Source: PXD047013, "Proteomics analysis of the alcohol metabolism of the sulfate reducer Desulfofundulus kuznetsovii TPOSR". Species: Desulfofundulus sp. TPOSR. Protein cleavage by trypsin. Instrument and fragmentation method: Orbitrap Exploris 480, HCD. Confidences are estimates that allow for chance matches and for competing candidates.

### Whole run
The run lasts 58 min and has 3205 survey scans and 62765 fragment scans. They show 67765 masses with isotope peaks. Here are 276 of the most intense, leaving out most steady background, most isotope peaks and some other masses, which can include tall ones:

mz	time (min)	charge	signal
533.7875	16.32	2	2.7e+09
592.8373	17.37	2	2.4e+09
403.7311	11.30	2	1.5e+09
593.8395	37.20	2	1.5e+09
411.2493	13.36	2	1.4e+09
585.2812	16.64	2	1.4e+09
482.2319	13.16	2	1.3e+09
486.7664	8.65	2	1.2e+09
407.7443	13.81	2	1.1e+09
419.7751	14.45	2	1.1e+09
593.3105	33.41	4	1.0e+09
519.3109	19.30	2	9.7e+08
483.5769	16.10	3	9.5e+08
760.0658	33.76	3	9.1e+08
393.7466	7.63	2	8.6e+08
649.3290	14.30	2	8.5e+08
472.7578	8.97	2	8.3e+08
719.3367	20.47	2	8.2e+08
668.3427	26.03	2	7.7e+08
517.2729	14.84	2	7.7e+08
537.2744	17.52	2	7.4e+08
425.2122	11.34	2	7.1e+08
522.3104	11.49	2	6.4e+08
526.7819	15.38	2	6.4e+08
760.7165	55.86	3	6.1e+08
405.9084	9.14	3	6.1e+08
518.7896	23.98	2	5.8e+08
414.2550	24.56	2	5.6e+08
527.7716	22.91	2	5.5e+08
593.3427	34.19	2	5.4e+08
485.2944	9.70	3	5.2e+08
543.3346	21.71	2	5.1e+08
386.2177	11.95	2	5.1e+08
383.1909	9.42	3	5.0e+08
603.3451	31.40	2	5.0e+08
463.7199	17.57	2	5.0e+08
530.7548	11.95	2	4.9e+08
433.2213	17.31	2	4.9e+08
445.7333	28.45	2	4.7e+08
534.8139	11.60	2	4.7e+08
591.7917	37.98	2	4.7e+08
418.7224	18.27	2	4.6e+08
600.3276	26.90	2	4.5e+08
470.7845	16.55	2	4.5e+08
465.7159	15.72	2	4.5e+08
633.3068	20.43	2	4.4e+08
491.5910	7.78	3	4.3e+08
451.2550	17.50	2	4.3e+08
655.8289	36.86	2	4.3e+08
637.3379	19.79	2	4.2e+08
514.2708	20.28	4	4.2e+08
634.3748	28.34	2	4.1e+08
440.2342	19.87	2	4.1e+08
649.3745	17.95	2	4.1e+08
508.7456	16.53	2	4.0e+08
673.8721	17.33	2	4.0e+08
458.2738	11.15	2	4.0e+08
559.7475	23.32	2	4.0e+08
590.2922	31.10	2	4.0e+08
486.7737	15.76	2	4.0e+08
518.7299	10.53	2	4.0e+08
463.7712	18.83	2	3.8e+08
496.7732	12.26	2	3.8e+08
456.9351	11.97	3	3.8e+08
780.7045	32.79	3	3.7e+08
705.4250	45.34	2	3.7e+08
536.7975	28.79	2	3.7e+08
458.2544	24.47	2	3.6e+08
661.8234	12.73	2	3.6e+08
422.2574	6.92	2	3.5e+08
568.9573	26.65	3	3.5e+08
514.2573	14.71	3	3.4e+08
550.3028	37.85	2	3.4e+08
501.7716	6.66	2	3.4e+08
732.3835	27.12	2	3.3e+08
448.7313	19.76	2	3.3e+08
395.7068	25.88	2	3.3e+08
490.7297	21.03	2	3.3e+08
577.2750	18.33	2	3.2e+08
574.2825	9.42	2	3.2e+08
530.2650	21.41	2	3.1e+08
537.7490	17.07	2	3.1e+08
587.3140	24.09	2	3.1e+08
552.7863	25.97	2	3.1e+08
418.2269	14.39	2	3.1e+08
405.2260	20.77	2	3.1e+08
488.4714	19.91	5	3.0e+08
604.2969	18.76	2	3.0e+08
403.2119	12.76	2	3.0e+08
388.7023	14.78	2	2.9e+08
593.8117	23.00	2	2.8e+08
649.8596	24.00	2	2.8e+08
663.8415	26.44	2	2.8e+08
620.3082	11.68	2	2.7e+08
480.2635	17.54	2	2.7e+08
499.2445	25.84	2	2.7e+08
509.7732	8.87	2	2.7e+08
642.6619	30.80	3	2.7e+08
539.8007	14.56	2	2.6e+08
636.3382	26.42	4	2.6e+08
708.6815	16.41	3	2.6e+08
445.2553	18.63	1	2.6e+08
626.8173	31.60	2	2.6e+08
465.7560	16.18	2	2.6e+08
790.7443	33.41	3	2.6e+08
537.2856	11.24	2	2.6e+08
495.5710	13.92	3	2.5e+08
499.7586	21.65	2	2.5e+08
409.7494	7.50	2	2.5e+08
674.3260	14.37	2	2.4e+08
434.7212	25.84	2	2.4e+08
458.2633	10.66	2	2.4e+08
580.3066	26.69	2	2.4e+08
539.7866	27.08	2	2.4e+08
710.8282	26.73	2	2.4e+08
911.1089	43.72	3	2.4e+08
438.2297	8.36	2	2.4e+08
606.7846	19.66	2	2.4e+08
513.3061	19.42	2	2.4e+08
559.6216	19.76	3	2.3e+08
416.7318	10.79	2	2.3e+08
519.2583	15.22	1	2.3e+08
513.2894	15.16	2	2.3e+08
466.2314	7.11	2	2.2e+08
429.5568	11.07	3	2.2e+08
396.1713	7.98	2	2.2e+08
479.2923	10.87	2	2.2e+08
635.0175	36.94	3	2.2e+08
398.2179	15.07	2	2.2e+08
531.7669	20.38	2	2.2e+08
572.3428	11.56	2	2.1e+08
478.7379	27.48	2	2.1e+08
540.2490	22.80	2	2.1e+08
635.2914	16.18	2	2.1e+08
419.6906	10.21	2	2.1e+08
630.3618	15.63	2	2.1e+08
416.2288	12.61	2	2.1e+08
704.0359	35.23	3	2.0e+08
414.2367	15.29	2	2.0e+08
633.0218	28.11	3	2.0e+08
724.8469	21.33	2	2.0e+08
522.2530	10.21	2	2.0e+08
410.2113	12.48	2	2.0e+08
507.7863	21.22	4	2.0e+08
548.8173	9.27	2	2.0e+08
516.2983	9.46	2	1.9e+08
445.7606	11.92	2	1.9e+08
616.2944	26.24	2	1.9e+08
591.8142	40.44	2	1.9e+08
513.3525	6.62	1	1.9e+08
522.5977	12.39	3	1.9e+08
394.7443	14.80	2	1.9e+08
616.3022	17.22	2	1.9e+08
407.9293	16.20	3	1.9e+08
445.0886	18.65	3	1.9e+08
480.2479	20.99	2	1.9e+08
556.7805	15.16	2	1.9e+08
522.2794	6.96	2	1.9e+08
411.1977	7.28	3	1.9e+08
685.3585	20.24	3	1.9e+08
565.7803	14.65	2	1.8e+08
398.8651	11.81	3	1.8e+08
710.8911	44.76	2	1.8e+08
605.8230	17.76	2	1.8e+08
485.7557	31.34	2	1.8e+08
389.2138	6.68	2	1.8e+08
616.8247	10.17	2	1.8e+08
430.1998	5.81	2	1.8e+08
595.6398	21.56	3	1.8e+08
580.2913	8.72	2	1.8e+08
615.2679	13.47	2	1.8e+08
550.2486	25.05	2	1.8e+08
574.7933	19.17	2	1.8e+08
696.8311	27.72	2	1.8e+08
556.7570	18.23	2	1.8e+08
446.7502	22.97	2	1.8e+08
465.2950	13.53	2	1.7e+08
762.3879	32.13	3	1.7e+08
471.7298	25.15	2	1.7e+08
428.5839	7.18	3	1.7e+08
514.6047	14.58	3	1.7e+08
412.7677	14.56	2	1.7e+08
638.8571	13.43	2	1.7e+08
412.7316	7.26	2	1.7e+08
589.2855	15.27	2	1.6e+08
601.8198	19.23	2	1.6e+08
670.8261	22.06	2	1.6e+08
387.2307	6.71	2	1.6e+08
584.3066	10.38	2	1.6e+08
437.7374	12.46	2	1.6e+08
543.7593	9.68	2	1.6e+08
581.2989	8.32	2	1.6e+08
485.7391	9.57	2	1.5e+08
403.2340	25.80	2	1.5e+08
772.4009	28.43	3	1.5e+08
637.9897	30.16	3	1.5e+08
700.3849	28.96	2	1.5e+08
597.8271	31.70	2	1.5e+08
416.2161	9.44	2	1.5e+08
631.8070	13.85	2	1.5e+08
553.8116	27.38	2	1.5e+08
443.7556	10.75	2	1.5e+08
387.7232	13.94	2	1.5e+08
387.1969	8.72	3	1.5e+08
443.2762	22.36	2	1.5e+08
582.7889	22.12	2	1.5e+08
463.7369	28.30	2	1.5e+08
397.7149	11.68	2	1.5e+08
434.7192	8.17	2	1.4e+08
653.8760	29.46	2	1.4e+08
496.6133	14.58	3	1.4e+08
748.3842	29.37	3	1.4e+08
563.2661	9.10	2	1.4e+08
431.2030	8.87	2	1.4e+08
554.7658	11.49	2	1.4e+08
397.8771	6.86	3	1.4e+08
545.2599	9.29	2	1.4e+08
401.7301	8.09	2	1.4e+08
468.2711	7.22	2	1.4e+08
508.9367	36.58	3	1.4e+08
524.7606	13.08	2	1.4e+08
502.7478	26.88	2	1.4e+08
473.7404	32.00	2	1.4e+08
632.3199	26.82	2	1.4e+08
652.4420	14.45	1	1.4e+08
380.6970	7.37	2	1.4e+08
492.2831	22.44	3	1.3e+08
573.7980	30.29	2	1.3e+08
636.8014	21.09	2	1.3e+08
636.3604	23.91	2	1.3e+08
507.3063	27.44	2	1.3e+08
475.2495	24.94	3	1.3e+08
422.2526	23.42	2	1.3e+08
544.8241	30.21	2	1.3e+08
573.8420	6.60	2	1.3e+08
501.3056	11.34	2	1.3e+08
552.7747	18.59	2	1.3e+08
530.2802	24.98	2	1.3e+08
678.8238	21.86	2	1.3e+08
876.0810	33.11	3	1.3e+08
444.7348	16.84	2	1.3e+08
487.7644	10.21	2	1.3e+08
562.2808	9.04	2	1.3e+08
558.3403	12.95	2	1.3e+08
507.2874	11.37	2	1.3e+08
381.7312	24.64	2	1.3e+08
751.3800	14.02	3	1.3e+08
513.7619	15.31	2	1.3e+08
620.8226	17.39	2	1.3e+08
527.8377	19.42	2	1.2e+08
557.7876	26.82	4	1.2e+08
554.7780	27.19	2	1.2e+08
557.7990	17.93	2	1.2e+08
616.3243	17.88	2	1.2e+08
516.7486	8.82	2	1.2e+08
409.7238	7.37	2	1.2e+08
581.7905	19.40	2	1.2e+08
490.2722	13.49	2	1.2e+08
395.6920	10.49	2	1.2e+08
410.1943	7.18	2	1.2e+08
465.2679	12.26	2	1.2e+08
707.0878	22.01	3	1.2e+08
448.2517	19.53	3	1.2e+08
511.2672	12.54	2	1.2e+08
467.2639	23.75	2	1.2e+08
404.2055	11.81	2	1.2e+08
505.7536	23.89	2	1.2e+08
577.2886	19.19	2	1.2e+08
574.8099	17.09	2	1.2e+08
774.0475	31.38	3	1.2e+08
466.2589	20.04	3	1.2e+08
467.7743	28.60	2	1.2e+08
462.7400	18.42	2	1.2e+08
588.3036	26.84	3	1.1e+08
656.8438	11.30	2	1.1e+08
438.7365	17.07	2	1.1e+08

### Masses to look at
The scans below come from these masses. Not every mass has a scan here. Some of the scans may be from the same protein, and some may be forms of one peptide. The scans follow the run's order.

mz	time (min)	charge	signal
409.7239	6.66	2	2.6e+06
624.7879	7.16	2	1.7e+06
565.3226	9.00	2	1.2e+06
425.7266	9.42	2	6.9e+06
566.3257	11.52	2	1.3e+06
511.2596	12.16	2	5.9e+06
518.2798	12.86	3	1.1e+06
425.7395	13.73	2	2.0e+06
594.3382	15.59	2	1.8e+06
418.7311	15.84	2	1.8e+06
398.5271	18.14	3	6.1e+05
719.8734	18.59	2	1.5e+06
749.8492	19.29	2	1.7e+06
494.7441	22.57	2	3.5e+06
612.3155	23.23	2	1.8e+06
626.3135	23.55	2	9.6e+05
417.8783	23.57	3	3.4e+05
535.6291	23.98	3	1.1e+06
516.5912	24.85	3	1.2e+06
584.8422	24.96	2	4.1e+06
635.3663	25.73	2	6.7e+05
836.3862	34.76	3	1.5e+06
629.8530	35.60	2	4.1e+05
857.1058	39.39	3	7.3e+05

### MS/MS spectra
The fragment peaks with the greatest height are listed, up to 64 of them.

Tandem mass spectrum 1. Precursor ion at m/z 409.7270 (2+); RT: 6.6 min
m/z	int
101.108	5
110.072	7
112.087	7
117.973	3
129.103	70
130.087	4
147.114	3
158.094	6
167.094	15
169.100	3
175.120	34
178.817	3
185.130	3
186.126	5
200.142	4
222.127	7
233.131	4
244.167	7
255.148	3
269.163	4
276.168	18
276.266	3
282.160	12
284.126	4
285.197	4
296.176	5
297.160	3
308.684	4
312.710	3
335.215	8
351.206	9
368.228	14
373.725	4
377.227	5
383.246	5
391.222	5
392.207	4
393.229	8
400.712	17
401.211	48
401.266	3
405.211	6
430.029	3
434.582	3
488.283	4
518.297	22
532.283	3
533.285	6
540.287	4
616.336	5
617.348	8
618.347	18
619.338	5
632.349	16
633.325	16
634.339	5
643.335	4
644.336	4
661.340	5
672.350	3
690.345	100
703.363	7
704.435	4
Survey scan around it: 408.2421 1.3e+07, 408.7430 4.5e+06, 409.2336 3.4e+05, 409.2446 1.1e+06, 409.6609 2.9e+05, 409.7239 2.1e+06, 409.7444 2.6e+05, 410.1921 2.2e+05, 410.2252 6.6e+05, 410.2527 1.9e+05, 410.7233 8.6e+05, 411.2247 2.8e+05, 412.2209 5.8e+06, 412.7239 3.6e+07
Matched peaks:
175.120 → y1 +R
276.168 → y2 +T
405.211 → y3 +E
518.297 → y4 +L
633.325 → y5 +D
690.345 → y6 +G
186.126 → b2 +KG
158.094 → y1-NH3
169.100 → b2-NH3
284.126 → b3-NH3
101.108 → a1
401.211 → p-NH3++
112.087 → imm. R-NH3
Proposed peptides:
1. KGDLETR	good

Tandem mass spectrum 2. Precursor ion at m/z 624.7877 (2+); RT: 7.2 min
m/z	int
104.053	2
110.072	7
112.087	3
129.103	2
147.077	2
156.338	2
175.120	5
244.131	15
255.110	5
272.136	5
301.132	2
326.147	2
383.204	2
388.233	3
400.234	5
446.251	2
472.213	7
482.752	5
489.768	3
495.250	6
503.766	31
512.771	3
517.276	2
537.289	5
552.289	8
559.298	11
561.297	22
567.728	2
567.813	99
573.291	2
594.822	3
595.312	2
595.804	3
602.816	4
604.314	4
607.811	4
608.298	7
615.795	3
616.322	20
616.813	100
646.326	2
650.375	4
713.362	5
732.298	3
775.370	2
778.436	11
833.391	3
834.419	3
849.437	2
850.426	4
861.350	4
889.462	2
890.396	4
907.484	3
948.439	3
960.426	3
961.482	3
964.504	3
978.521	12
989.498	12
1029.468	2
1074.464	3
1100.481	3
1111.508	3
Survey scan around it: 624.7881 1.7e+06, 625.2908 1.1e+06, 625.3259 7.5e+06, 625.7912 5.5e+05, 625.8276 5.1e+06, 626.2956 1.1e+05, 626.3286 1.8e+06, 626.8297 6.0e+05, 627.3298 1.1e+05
Matched peaks:
175.120 → y1 +R
388.233 → y3 +VN
517.276 → y4 +E
646.326 → y5 +E
775.370 → y6 +E
890.396 → y7 +D
732.298 → b6
861.350 → b7 +E
960.426 → b8 +V
1074.464 → b9 +N
272.136 → y2-NH3
1029.468 → y8-NH3
1100.481 → y9-NH3
615.795 → p-H2O++
104.053 → imm. M
112.087 → imm. R-NH3
Proposed peptides:
1. MARDEEEVNR	good

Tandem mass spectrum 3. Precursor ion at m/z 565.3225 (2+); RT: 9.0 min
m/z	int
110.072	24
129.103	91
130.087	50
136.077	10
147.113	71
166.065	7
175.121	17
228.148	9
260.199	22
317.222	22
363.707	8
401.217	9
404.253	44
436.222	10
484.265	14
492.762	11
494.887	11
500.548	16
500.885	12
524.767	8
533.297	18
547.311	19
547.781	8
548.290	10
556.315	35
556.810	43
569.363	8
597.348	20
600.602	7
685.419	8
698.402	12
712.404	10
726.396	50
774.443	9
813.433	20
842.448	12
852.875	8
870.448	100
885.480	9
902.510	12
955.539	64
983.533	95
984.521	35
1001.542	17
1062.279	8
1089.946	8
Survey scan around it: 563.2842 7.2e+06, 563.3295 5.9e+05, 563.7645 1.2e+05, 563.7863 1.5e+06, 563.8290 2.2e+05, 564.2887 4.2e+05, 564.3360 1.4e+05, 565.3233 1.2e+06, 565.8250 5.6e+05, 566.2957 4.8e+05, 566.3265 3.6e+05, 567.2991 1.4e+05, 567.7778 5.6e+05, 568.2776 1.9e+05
Matched peaks:
147.113 → y1 +K
260.199 → y2 +L
317.222 → y3 +G
404.253 → y4 +S
533.297 → y5 +E
774.443 → y7 +QI
902.510 → y8 +Q
228.148 → b2 +AR
484.265 → b4 +QQ
597.348 → b5 +I
726.396 → b6 +E
363.707 → b6++
813.433 → b7 +S
870.448 → b8 +G
983.533 → b9 +L
129.103 → y1-H2O
130.087 → y1-NH3
885.480 → y8-NH3
698.402 → a6
955.539 → a9
556.315 → p-H2O++
556.810 → p-NH3++
Proposed peptides:
1. ARQQIESGLK	firm

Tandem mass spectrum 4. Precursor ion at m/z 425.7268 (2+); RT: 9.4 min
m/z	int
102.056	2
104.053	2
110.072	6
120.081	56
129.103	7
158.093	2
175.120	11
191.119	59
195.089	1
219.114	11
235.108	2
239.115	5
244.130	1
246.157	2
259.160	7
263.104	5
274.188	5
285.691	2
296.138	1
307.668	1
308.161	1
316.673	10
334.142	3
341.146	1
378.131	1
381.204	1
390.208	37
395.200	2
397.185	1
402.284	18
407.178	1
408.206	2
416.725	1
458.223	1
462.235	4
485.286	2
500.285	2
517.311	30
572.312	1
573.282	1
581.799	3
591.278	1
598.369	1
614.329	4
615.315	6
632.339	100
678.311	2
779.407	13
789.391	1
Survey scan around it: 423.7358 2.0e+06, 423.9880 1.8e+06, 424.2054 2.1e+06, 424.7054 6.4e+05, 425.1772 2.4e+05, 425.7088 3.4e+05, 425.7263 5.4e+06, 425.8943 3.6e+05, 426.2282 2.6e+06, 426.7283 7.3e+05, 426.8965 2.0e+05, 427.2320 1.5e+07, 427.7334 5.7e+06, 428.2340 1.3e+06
Matched peaks:
175.120 → y1 +R
274.188 → y2 +V
402.284 → y3 +K
517.311 → y4 +D
259.160 → y4++
632.339 → y5 +D
316.673 → y5++
779.407 → y6 +F
390.208 → y6++
219.114 → b2 +AF
334.142 → b3 +D
158.093 → y1-NH3
500.285 → y4-NH3
614.329 → y5-H2O
615.315 → y5-NH3
307.668 → y5-H2O++
308.161 → y5-NH3++
381.204 → y6-H2O++
191.119 → a2
416.725 → p-H2O++
235.108 → int FD-CO
244.130 → int DK
263.104 → int FD
378.131 → int FDD
458.223 → int DDKV
120.081 → imm. F
Proposed peptides:
1. AFDDKVR	firm

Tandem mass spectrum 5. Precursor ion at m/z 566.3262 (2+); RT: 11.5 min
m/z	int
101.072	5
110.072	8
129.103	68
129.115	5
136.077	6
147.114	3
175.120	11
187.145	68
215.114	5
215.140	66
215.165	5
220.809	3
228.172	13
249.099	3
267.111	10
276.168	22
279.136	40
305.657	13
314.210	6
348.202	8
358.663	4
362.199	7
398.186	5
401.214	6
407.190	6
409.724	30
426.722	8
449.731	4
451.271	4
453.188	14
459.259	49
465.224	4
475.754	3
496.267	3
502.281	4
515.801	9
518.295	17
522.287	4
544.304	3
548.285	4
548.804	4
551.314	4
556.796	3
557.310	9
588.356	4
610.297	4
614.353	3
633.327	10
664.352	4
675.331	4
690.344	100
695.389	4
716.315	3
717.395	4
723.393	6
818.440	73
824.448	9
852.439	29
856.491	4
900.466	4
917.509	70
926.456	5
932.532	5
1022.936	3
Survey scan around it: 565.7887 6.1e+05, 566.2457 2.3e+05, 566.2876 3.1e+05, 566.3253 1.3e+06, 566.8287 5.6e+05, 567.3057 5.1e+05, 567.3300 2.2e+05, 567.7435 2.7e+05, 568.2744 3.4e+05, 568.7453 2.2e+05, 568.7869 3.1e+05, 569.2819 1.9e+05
Against scan 1, this peptide measures about 313.20 Da heavier. The peaks in common include that scan's y1, y2, y4, y5 and y6.
Matched peaks:
175.120 → y1 +R
276.168 → y2 +T
518.295 → y4 +LE
633.327 → y5 +D
690.344 → y6 +G
818.440 → y7 +K
409.724 → y7++
917.509 → y8 +V
459.259 → y8++
515.801 → y9++ +I
215.140 → b2 +TI
314.210 → b3 +V
614.353 → b6 +KGD
856.491 → b8 +LE
401.214 → y7-NH3++
187.145 → a2
228.172 → int VK
129.115 → imm. R
Proposed peptides:
1. TIVKGDLETR	firm

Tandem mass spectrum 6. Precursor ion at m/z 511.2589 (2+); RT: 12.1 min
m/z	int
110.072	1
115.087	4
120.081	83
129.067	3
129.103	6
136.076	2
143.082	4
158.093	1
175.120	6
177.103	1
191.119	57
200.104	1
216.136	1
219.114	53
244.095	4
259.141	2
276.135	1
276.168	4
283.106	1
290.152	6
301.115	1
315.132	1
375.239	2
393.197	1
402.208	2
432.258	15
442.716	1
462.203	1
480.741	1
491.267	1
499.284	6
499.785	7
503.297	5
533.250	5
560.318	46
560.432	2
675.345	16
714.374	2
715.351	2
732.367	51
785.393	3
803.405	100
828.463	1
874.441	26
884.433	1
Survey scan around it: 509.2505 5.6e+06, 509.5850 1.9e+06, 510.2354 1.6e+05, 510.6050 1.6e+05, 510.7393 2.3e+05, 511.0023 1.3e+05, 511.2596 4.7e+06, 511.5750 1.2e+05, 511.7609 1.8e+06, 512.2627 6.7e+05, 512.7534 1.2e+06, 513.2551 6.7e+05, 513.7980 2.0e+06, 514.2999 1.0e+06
Matched peaks:
175.120 → y1 +R
276.168 → y2 +T
375.239 → y3 +V
432.258 → y4 +G
503.297 → y5 +A
560.318 → y6 +G
675.345 → y7 +D
732.367 → y8 +G
803.405 → y9 +A
402.208 → y9++
874.441 → y10 +A
219.114 → b2 +FA
290.152 → b3 +A
462.203 → b5 +GD
158.093 → y1-NH3
259.141 → y2-NH3
785.393 → y9-H2O
393.197 → y9-H2O++
191.119 → a2
115.087 → int AA-CO
129.067 → int AG
143.082 → int AA
200.104 → int AAG
244.095 → int AGD
301.115 → int AGDG
315.132 → int AAGD
120.081 → imm. F
Proposed peptides:
1. FAAGDGAGVTR	firm

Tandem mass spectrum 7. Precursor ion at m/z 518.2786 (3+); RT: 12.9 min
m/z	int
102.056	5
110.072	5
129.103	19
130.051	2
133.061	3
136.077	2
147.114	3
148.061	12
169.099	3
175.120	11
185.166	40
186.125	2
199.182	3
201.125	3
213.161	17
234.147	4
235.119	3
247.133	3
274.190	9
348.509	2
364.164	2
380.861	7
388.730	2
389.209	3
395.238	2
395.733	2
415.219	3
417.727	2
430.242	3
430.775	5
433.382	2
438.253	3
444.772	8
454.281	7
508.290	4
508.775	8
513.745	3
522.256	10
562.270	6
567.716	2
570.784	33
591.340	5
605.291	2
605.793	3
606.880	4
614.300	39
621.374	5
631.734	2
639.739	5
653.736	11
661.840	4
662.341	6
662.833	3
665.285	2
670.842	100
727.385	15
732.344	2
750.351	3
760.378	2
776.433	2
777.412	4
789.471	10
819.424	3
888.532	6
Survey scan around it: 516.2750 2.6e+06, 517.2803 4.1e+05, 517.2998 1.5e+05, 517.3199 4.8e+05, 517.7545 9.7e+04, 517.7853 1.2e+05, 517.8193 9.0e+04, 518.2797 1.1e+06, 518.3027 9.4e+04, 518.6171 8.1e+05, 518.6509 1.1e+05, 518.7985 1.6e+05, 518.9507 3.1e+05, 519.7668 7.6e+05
Matched peaks:
175.120 → y1 +R
591.340 → y4 +PYR
389.209 → y6++ +GE
522.256 → y8++ +HE
570.784 → y9++ +P
614.300 → y10++ +S
670.842 → y11++ +I
727.385 → y12++ +I
213.161 → b2 +VI
776.433 → b7
760.378 → y6-NH3
513.745 → y8-NH3++
562.270 → y9-NH3++
605.291 → y10-H2O++
605.793 → y10-NH3++
661.840 → y11-H2O++
185.166 → a2
201.125 → int IS
235.119 → int PH
364.164 → int PHE
102.056 → imm. E
110.072 → imm. H
136.077 → imm. Y
662.341 → y11-H2O++ iso1
Proposed peptides:
1. VIISPHEGEPYRR	good

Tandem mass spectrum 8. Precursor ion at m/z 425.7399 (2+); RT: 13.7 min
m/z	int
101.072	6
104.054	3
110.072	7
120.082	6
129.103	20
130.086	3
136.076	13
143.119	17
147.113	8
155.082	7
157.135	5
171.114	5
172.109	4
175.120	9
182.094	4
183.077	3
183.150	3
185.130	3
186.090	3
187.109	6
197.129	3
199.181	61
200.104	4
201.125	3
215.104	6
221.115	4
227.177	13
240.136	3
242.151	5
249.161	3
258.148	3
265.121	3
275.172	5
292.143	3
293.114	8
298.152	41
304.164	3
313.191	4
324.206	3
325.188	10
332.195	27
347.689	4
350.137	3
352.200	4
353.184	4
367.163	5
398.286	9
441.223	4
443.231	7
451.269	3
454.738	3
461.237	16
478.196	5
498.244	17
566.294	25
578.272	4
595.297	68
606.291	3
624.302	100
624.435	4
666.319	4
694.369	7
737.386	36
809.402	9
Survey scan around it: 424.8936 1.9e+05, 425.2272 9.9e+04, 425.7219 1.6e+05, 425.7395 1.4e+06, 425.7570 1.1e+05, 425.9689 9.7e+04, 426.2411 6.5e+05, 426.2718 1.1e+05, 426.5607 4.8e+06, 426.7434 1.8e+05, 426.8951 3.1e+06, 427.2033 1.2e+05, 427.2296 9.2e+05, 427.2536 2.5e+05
Matched peaks:
147.113 → y1 +K
275.172 → y2 +Q
332.195 → y3 +G
461.237 → y4 +E
624.302 → y5 +Y
737.386 → y6 +L
227.177 → b2 +LL
129.103 → y1-H2O
130.086 → y1-NH3
258.148 → y2-NH3
443.231 → y4-H2O
606.291 → y5-H2O
199.181 → a2
186.090 → int GQ
265.121 → int YE-CO
293.114 → int YE
350.137 → int YEG
478.196 → int YEGQ
101.072 → imm. Q
136.076 → imm. Y
Proposed peptides:
1. LLYEGQK	firm

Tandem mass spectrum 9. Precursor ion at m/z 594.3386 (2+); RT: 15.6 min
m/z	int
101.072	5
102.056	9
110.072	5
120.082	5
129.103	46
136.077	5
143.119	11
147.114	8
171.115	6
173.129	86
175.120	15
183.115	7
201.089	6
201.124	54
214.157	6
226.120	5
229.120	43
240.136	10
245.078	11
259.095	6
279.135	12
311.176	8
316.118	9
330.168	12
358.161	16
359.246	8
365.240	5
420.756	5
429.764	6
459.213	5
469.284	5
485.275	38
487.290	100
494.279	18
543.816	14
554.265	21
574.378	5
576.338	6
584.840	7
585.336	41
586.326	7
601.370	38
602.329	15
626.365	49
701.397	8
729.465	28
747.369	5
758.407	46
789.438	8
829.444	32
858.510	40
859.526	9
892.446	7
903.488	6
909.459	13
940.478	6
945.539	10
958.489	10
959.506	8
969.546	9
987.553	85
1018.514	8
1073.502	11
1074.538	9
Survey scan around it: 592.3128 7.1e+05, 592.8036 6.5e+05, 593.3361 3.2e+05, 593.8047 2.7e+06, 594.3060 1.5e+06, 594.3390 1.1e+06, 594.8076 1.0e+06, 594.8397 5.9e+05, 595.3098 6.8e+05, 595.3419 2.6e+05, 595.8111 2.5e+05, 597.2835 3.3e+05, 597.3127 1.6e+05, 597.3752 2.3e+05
Matched peaks:
175.120 → y1 +R
359.246 → y3 +LA
601.370 → y5 +IE
729.465 → y6 +K
365.240 → y6++
858.510 → y7 +E
429.764 → y7++
987.553 → y8 +E
494.279 → y8++
543.816 → y9++ +V
201.124 → b2 +TV
330.168 → b3 +E
459.213 → b4 +E
829.444 → b7 +KIE
420.756 → y7-H2O++
969.546 → y8-H2O
485.275 → y8-H2O++
183.115 → b2-H2O
173.129 → a2
585.336 → p-H2O++
229.120 → int VE
259.095 → int EE
358.161 → int VEE
102.056 → imm. E
Proposed peptides:
1. TVEEKIELAR	firm

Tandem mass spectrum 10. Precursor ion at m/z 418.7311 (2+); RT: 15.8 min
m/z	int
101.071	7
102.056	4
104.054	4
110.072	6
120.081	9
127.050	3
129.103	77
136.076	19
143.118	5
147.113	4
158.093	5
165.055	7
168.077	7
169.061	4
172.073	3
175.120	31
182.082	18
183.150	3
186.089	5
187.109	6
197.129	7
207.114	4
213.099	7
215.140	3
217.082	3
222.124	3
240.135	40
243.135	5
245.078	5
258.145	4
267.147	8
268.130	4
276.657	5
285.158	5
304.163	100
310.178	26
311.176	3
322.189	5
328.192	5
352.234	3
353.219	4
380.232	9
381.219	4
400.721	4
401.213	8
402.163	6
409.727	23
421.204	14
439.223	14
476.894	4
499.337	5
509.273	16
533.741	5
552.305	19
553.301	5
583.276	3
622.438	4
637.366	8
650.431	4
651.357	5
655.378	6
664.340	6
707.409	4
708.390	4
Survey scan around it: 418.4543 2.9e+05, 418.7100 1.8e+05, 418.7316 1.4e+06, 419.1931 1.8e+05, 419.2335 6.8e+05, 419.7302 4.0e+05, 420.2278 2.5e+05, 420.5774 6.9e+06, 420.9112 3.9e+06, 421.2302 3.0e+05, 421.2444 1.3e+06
Matched peaks:
182.082 → y1 +Y
310.178 → y2 +K
439.223 → y3 +E
552.305 → y4 +L
276.657 → y4++
708.390 → y6 +GV
186.089 → b2 +QG
285.158 → b3 +V
655.378 → b6 +LEK
328.192 → b6++
421.204 → y3-H2O
168.077 → b2-H2O
169.061 → b2-NH3
267.147 → b3-H2O
268.130 → b3-NH3
380.232 → b4-H2O
381.219 → b4-NH3
509.273 → b5-H2O
637.366 → b6-H2O
101.071 → a1
158.093 → a2
409.727 → p-H2O++
102.056 → imm. E
136.076 → imm. Y
Proposed peptides:
1. QGVLEKY	firm

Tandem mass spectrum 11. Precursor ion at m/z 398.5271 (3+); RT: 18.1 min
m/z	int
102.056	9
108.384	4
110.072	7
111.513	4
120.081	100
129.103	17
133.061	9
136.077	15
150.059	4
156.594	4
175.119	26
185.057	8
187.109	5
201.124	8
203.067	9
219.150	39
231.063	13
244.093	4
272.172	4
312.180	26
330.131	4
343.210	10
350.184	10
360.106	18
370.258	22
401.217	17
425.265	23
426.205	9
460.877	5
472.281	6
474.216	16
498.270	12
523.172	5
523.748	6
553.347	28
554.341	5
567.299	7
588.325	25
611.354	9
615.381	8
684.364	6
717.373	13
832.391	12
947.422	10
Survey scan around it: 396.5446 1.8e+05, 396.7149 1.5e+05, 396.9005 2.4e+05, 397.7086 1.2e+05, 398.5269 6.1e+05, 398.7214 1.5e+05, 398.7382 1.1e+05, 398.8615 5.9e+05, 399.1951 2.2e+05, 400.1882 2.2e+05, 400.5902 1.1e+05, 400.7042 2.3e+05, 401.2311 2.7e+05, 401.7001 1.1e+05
Matched peaks:
175.119 → y1 +R
312.180 → y2 +H
156.594 → y2++
425.265 → y3 +I
588.325 → y4 +Y
717.373 → y5 +E
832.391 → y6 +D
947.422 → y7 +D
474.216 → y7++
523.748 → y8++ +V
350.184 → y5-H2O++
219.150 → a2
203.067 → int DD-CO
231.063 → int DD
330.131 → int VDD
360.106 → int DDE
523.172 → int DDEY
102.056 → imm. E
110.072 → imm. H
120.081 → imm. F
136.077 → imm. Y
Proposed peptides:
1. FVDDEYIHR	firm

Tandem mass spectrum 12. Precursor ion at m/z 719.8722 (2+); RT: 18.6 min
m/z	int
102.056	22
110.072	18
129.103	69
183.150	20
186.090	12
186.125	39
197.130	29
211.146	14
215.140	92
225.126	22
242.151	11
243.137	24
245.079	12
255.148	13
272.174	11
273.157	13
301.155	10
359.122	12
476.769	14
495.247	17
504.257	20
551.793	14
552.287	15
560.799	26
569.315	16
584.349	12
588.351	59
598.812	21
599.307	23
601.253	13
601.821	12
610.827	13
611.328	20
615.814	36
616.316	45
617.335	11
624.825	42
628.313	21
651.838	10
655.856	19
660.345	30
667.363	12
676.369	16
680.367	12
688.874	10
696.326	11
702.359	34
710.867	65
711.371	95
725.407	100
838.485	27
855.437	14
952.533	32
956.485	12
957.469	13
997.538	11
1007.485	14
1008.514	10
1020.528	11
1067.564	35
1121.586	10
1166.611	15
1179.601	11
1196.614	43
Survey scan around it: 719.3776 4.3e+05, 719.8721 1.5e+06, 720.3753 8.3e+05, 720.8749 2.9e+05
Matched peaks:
588.351 → y5
725.407 → y6 +H
838.485 → y7 +I
952.533 → y8 +N
476.769 → y8++
1067.564 → y9 +D
1196.614 → y10 +E
598.812 → y10++
243.137 → b2 +EI
601.253 → b5 +EDN
1007.485 → b8 +IHR
504.257 → b8++
560.799 → b9++ +L
624.825 → b10++ +Q
660.345 → b11++ +A
301.155 → y3-H2O
1179.601 → y10-NH3
225.126 → b2-H2O
696.326 → b6-H2O
495.247 → b8-H2O++
551.793 → b9-H2O++
552.287 → b9-NH3++
615.814 → b10-H2O++
616.316 → b10-NH3++
651.838 → b11-NH3++
102.056 → a1
215.140 → a2
710.867 → p-H2O++
711.371 → p-NH3++
242.151 → int LQ
245.079 → int ED
359.122 → int EDN
110.072 → imm. H
Proposed peptides:
1. EIEDNIHRLQAT	firm

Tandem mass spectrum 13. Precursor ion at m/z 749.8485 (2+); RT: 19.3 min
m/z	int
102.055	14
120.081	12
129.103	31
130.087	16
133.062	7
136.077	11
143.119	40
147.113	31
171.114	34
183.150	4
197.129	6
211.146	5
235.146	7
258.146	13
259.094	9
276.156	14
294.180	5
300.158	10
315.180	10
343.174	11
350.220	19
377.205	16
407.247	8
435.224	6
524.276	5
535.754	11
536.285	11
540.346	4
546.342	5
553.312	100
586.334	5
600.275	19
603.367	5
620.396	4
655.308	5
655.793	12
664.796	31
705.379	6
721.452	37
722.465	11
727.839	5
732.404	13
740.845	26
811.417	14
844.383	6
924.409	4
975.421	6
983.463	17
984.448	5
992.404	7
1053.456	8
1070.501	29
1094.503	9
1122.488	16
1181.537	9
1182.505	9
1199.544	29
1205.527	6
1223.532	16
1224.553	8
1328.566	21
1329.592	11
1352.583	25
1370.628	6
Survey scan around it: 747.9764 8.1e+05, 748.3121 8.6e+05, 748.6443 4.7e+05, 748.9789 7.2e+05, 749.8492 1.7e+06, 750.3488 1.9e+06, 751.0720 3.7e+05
Matched peaks:
147.113 → y1 +K
276.156 → y2 +E
377.205 → y3 +T
524.276 → y4 +F
655.308 → y5 +M
811.417 → y6 +R
983.463 → y8 +GD
1070.501 → y9 +S
535.754 → y9++
1199.544 → y10 +E
600.275 → y10++
664.796 → y11++ +E
171.114 → b2 +GL
300.158 → b3 +E
844.383 → b8
975.421 → b9 +M
1122.488 → b10 +F
1223.532 → b11 +T
1352.583 → b12 +E
129.103 → y1-H2O
130.087 → y1-NH3
258.146 → y2-H2O
1181.537 → y10-H2O
1182.505 → y10-NH3
655.793 → y11-H2O++
1205.527 → b11-H2O
143.119 → a2
1094.503 → a10
740.845 → p-H2O++
259.094 → int EE
102.055 → imm. E
120.081 → imm. F
Proposed peptides:
1. GLEESGDRMFTEK	firm

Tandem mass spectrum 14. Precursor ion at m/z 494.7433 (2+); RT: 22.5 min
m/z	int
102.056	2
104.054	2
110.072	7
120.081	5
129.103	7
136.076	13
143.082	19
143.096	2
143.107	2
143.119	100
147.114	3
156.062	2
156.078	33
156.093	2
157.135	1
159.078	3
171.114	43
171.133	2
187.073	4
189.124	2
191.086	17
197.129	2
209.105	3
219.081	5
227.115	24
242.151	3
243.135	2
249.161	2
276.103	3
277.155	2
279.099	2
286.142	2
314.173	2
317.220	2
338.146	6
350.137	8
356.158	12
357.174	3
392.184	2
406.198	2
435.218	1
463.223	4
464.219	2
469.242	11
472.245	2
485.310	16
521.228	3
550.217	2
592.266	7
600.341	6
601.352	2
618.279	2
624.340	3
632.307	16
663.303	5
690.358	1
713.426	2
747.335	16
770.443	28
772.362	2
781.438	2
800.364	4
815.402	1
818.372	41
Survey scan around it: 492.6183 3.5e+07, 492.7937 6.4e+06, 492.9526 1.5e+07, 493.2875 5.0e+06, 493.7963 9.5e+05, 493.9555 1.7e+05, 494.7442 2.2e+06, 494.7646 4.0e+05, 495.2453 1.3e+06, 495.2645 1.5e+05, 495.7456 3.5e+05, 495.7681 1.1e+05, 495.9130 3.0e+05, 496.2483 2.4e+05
Matched peaks:
156.078 → y1 +H
227.115 → y2 +A
356.158 → y3 +E
469.242 → y4 +L
632.307 → y5 +Y
747.335 → y6 +D
818.372 → y7 +A
171.114 → b2 +AV
242.151 → b3 +A
209.105 → y2-H2O
338.146 → y3-H2O
800.364 → y7-H2O
815.402 → b8-H2O
143.119 → a2
159.078 → int AD-CO
187.073 → int AD
243.135 → int LE
249.161 → int YL-CO
277.155 → int YL
279.099 → int DY
286.142 → int VAD
314.173 → int LEA
350.137 → int ADY
392.184 → int DYL
406.198 → int YLE
463.223 → int ADYL
521.228 → int DYLE
102.056 → imm. E
110.072 → imm. H
136.076 → imm. Y
Proposed peptides:
1. AVADYLEAH	firm

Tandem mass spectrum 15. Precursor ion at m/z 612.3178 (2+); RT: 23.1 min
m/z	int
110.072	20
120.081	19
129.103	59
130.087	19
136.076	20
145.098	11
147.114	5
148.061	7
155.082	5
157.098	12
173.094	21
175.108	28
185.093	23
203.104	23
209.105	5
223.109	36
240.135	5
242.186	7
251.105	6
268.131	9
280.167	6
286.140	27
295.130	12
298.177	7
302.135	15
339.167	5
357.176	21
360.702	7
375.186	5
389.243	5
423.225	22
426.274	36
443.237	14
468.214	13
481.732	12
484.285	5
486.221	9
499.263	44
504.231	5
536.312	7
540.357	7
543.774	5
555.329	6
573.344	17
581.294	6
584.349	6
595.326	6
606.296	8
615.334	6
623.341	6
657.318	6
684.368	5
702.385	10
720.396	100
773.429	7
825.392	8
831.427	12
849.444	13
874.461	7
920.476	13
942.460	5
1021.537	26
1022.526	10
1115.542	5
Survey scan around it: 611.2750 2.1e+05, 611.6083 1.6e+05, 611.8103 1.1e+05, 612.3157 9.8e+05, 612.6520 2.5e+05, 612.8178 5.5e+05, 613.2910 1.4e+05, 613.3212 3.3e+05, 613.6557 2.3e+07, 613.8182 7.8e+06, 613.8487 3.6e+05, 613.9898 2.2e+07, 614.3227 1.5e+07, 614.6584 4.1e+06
Matched peaks:
148.061 → y1 +E
295.130 → y2 +F
423.225 → y3 +K
536.312 → y4 +L
623.341 → y5 +S
720.396 → y6 +P
360.702 → y6++
849.444 → y7 +E
920.476 → y8 +A
203.104 → b2 +TT
375.186 → b4 +TA
504.231 → b5 +E
702.385 → y6-H2O
831.427 → y7-H2O
185.093 → b2-H2O
286.140 → b3-H2O
357.176 → b4-H2O
486.221 → b5-H2O
175.108 → a2
145.098 → int TA-CO
155.082 → int TA-H2O
173.094 → int TA
242.186 → int LK
280.167 → int PSL-H2O
298.177 → int PSL
302.135 → int TAE
426.274 → int PSLK
573.344 → int PSLKF
120.081 → imm. F
Proposed peptides:
1. TTTAEPSLKFE	firm

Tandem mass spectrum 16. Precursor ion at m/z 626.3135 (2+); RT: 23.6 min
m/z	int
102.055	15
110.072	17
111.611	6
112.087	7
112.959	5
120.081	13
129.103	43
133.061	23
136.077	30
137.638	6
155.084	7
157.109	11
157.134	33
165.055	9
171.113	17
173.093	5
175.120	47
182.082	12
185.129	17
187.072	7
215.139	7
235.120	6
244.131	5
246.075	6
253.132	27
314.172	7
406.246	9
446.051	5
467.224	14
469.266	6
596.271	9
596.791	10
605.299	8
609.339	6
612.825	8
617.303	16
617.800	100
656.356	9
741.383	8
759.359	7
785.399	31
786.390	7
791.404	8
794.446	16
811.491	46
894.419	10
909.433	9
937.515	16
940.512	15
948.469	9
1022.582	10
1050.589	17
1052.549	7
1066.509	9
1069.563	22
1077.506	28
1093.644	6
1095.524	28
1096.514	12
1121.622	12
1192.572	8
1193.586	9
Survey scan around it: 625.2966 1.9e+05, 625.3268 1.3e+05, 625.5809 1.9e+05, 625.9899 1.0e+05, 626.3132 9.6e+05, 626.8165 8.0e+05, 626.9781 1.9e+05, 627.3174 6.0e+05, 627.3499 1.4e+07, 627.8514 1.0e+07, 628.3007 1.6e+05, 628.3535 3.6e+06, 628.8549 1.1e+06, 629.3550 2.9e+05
Matched peaks:
175.120 → y1 +R
467.224 → y3 +YE
596.271 → y4 +E
909.433 → y7 +ALE
1095.524 → y8 +W
656.356 → b5
785.399 → b6 +E
948.469 → b7 +Y
1077.506 → b8 +E
157.109 → y1-H2O
617.303 → p-H2O++
617.800 → p-NH3++
314.172 → int ALE
102.055 → imm. E
112.087 → imm. R-NH3
136.077 → imm. Y
Proposed peptides:
1. RWALEEYER	firm

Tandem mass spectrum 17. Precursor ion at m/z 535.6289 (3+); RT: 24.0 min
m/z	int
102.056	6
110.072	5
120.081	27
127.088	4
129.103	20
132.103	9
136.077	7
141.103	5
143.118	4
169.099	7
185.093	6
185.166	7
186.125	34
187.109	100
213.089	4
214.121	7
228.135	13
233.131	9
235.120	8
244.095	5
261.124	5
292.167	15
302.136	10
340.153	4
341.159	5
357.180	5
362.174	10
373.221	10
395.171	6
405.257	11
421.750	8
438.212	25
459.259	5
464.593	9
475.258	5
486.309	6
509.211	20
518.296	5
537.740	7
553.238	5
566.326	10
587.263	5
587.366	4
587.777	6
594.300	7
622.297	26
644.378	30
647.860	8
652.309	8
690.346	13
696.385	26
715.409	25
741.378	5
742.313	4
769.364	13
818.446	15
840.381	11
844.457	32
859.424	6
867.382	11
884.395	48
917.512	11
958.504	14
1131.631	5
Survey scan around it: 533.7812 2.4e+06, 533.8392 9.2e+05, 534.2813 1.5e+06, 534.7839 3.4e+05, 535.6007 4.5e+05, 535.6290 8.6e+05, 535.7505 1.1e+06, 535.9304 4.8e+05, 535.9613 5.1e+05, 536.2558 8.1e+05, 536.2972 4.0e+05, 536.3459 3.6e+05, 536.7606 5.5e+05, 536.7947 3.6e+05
Against scan 5, this peptide measures about 473.23 Da heavier. Shared peaks include that scan's y4, y6, y7, y8 and y8++.
Matched peaks:
518.296 → y4
690.346 → y6 +GD
818.446 → y7 +K
917.512 → y8 +V
459.259 → y8++
566.326 → y10++ +TI
647.860 → y11++ +Y
696.385 → y12++ +P
464.593 → y12+++
214.121 → b2 +NV
186.125 → a2
102.056 → imm. E
136.077 → imm. Y
Proposed peptides:
1. NVPYTIVKGDLETR	firm

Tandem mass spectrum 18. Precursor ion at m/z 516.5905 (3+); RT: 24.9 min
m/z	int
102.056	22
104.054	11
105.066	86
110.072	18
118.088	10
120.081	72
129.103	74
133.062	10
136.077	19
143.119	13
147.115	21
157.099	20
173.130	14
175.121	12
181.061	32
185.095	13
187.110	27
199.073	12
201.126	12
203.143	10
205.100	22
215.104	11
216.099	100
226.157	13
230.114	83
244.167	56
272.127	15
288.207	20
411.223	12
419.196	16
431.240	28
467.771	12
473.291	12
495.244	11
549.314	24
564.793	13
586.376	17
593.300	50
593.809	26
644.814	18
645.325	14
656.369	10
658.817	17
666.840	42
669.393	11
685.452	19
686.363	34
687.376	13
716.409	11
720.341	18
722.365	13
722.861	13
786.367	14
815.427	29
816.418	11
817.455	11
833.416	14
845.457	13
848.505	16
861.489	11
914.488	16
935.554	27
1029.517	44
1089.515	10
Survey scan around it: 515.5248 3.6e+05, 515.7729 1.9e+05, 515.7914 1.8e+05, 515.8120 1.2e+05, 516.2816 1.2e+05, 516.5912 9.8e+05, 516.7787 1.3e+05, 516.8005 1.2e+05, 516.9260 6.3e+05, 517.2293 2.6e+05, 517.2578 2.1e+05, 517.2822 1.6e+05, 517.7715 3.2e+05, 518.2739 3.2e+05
Matched peaks:
147.115 → y1 +K
244.167 → y2 +P
549.314 → y5 +GFT
686.363 → y6 +H
815.427 → y7 +E
914.488 → y8 +V
1029.517 → y9 +D
564.793 → y10++ +V
593.300 → y11++ +G
666.840 → y12++ +F
216.099 → b2 +SQ
129.103 → y1-H2O
226.157 → y2-H2O
722.365 → y13-NH3++
199.073 → b2-NH3
272.127 → int GVD
419.196 → int FGVD
102.056 → imm. E
110.072 → imm. H
120.081 → imm. F
722.861 → y13-NH3++ iso1
Proposed peptides:
1. SQFGVDVEHGFTPK	firm

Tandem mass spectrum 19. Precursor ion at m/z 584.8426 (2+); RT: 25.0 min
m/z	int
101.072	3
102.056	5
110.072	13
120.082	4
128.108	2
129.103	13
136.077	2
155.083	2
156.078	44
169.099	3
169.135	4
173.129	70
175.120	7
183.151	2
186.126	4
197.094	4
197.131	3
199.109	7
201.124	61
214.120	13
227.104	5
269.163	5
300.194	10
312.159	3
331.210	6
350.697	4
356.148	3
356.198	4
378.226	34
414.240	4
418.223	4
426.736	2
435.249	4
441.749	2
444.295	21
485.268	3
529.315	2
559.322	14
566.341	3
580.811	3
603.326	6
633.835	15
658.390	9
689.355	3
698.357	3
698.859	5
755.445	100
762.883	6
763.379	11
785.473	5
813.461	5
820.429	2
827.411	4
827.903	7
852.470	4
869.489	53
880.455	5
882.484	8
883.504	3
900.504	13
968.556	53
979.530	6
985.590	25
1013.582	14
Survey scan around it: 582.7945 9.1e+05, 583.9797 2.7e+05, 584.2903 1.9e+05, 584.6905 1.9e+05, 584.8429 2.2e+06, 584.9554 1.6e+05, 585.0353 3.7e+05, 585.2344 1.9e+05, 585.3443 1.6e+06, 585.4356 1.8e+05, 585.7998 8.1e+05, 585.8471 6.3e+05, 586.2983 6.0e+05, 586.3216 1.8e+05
Matched peaks:
175.120 → y1 +R
331.210 → y3 +GV
444.295 → y4 +I
559.322 → y5 +D
658.390 → y6 +V
755.445 → y7 +P
378.226 → y7++
869.489 → y8 +N
435.249 → y8++
968.556 → y9 +V
201.124 → b2 +TV
300.194 → b3 +V
414.240 → b4 +N
852.470 → y8-NH3
426.736 → y8-NH3++
173.129 → a2
169.135 → int PV-CO
186.126 → int VN-CO
197.131 → int PV
214.120 → int VN
312.159 → int PVD
Proposed peptides:
1. TVVNPVDIGVR	firm

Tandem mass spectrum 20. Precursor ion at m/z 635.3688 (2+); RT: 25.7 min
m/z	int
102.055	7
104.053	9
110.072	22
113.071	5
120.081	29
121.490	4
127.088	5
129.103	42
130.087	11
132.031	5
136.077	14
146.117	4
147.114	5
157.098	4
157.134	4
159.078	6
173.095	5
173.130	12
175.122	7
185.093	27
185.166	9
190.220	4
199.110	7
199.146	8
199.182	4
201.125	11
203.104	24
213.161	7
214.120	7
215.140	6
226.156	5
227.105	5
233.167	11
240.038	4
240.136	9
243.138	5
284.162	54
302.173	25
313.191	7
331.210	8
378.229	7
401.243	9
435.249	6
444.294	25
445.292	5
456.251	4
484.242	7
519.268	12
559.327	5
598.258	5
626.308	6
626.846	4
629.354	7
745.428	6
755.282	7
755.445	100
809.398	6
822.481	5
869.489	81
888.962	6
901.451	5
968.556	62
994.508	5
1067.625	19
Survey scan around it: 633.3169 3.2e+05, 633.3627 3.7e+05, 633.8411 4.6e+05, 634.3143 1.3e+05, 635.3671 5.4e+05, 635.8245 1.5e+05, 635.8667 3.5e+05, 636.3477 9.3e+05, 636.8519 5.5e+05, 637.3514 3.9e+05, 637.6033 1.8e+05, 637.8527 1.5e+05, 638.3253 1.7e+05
Against scan 19, the neutral mass is about 101.05 Da heavier. Recurring here: that scan's y3, y4, y5, y7, y7++, y8, y8++ and y9. Shifted by that mass: scan 19's b2 to 302.173 (b3 here), b3 to 401.243 (b4 here).
Matched peaks:
175.122 → y1 +R
331.210 → y3 +GV
444.294 → y4 +I
559.327 → y5 +D
755.445 → y7 +PV
378.229 → y7++
869.489 → y8 +N
435.249 → y8++
968.556 → y9 +V
1067.625 → y10 +V
203.104 → b2 +TT
302.173 → b3 +V
401.243 → b4 +V
185.093 → b2-H2O
284.162 → b3-H2O
626.846 → p-NH3++
129.103 → int GV-CO
157.098 → int GV
173.130 → int TV-CO
199.146 → int VV
201.125 → int TV
214.120 → int VN
313.191 → int VVN
Proposed peptides:
1. TTVVNPVDIGVR	good

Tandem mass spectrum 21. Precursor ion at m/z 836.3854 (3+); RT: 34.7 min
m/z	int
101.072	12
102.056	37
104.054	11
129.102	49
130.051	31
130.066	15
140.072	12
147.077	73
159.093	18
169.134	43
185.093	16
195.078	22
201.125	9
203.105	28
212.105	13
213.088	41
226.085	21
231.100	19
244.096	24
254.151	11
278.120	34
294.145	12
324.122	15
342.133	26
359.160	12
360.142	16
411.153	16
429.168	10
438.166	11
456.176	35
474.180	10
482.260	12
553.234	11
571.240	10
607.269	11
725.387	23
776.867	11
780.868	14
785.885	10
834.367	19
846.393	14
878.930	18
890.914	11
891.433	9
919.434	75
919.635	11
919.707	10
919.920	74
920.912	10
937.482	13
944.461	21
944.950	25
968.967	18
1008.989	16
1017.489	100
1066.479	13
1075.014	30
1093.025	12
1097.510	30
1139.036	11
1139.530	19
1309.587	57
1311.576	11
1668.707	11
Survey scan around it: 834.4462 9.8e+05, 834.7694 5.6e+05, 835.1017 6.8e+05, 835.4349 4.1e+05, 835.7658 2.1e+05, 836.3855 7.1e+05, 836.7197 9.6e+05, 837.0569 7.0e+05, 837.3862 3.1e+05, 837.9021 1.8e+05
Matched peaks:
147.077 → y1 +Q
278.120 → y2 +M
1097.510 → y7
1309.587 → y9 +PD
776.867 → y11++ +DK
834.367 → y12++ +D
890.914 → y13++ +I
919.434 → y14++ +G
968.967 → y15++ +V
1017.489 → y16++ +P
1139.036 → y18++ +EN
231.100 → b2 +ET
360.142 → b3 +E
474.180 → b4 +N
571.240 → b5 +P
130.051 → y1-NH3
1008.989 → y16-NH3++
213.088 → b2-H2O
342.133 → b3-H2O
456.176 → b4-H2O
553.234 → b5-H2O
920.912 → b16-NH3++
102.056 → a1
203.105 → a2
212.105 → int NP
226.085 → int EN-H2O
244.096 → int EN
254.151 → int PVG
359.160 → int DDK
846.393 → int PDQRYW
101.072 → imm. Q
104.054 → imm. M
159.093 → imm. W
1139.530 → y18++ iso1
Proposed peptides:
1. ETENPVGIDDKPDQRYWWMQ	firm

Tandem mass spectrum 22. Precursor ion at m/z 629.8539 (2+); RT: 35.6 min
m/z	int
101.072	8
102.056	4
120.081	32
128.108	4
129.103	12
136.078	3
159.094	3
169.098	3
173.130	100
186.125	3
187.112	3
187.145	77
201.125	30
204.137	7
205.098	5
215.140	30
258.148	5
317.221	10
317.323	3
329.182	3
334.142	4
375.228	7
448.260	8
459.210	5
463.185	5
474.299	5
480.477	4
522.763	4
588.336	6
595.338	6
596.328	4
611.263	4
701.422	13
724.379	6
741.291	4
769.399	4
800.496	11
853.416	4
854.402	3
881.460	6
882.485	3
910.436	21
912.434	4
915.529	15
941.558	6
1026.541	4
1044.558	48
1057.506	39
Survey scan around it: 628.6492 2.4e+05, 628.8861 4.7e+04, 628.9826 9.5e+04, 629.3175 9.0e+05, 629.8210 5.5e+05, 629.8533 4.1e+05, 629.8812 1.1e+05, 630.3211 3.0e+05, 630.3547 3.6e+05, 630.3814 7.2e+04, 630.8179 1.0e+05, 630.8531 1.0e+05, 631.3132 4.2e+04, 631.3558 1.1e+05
Matched peaks:
375.228 → y3 +VEK
474.299 → y4 +V
588.336 → y5 +N
701.422 → y6 +L
800.496 → y7 +V
915.529 → y8 +D
1044.558 → y9 +E
215.140 → b2 +TL
459.210 → b4 +ED
129.103 → y1-H2O
258.148 → y2-H2O
1026.541 → y9-H2O
187.145 → a2
102.056 → imm. E
Proposed peptides:
1. TLEDVLNVVEK	firm

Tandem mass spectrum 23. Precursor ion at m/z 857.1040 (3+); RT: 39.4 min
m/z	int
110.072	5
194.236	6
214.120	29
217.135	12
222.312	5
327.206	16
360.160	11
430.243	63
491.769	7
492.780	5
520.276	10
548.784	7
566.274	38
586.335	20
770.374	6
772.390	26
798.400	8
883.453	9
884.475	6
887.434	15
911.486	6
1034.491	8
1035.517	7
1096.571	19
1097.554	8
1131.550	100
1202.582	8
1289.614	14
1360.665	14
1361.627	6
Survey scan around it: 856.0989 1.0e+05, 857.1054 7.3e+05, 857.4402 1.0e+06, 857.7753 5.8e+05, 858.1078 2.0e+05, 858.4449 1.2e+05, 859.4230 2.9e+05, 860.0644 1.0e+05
Matched peaks:
430.243 → y4
586.335 → y6 +GV
772.390 → y8 +GE
887.434 → y9 +D
1034.491 → y10 +F
1131.550 → y11 +P
566.274 → y11++
1202.582 → y12 +A
1289.614 → y13 +S
1360.665 → y14 +A
214.120 → b2 +VN
327.206 → b3 +I
798.400 → b8
911.486 → b9 +L
1096.571 → b12 +AGG
Proposed peptides:
1. VNIIDDGALAGGIASAPFDGEGVPTGR	firm

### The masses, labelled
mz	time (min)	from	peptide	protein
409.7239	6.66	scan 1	KGDLETR	AAA domain-containing protein (A0A1M6IJX8)
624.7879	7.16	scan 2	MARDEEEVNR	DNA phosphorothioation-dependent restriction protein DptH (A0A1M6E0T0)
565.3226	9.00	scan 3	ARQQIESGLK	DNA phosphorothioation-dependent restriction protein DptH (A0A1M6E0T0)
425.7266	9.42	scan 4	AFDDKVR	FAD-dependent protein C-terminal domain-containing protein (A0A1M6D481)
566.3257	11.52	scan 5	TIVKGDLETR	AAA domain-containing protein (A0A1M6IJX8)
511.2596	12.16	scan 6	FAAGDGAGVTR	FAD-dependent protein C-terminal domain-containing protein (A0A1M6D481)
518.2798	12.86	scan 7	VIISPHEGEPYRR	DNA phosphorothioation-dependent restriction protein DptH (A0A1M6E0T0)
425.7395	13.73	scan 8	LLYEGQK	AAA domain-containing protein (A0A1M6IJX8)
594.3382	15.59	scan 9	TVEEKIELAR	PmbA protein (A0A1M6GI57)
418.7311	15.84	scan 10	QGVLEKY	carB
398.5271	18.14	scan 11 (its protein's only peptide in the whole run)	FVDDEYIHR	ybeY (rests on one peptide)
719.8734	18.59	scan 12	EIEDNIHRLQAT	Phosphoglucomutase (A0A1M6I1P1)
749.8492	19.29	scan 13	GLEESGDRMFTEK	DNA phosphorothioation-dependent restriction protein DptH (A0A1M6E0T0)
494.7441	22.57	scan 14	AVADYLEAH	Phosphoglucomutase (A0A1M6I1P1)
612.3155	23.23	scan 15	TTTAEPSLKFE	DNA phosphorothioation-dependent restriction protein DptH (A0A1M6E0T0)
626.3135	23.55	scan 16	RWALEEYER	DNA phosphorothioation-dependent restriction protein DptH (A0A1M6E0T0)
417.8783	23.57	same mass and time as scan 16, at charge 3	RWALEEYER	DNA phosphorothioation-dependent restriction protein DptH (A0A1M6E0T0)
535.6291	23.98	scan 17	NVPYTIVKGDLETR	AAA domain-containing protein (A0A1M6IJX8)
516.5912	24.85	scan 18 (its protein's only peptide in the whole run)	SQFGVDVEHGFTPK	topA (rests on one peptide)
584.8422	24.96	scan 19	TVVNPVDIGVR	FAD-dependent protein C-terminal domain-containing protein (A0A1M6D481)
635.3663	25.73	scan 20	TTVVNPVDIGVR	FAD-dependent protein C-terminal domain-containing protein (A0A1M6D481)
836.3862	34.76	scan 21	ETENPVGIDDKPDQRYWWMQ	DNA phosphorothioation-dependent restriction protein DptH (A0A1M6E0T0)
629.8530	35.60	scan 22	TLEDVLNVVEK	carB
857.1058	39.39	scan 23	VNIIDDGALAGGIASAPFDGEGVPTGR	PmbA protein (A0A1M6GI57)

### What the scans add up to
- Scans 1, 5, 8 and 17: 4 peptides of AAA domain-containing protein (SAMN02745219_02353, A0A1M6IJX8, Desulfofundulus thermosubterraneus). These scans cover residues 63-69 and 162-175 of its 209 residues.
- Scans 2, 3, 7, 13, 15, 16 and 21: 7 peptides of DNA phosphorothioation-dependent restriction protein DptH (SAMN02745219_01086, A0A1M6E0T0, Desulfofundulus thermosubterraneus). These scans cover residues 451-474, 494-502, 520-529, 672-684, 1173-1182 and 1192-1211 of its 1336 residues.
- Scans 4, 6, 19 and 20: 4 peptides of FAD-dependent protein C-terminal domain-containing protein (SAMN02745219_00819, A0A1M6D481, Desulfofundulus thermosubterraneus). These scans cover residues 225-236, 262-268 and 432-442 of its 465 residues.
- Scans 9 and 23: 2 peptides of PmbA protein (SAMN02745219_01742, A0A1M6GI57, Desulfofundulus thermosubterraneus). These scans cover residues 119-128 and 274-300 of its 446 residues.
- Scans 10 and 22: 2 peptides of Carbamoyl phosphate synthase large chain (carB, A0A1M6J1Q2, Desulfofundulus thermosubterraneus). These scans cover residues 105-111 and 616-626 of its 1082 residues.
- Scans 12 and 14: 2 peptides of Phosphoglucomutase (SAMN02745219_02185, A0A1M6I1P1, Desulfofundulus thermosubterraneus). These scans cover residues 31-39 and 130-141 of its 472 residues.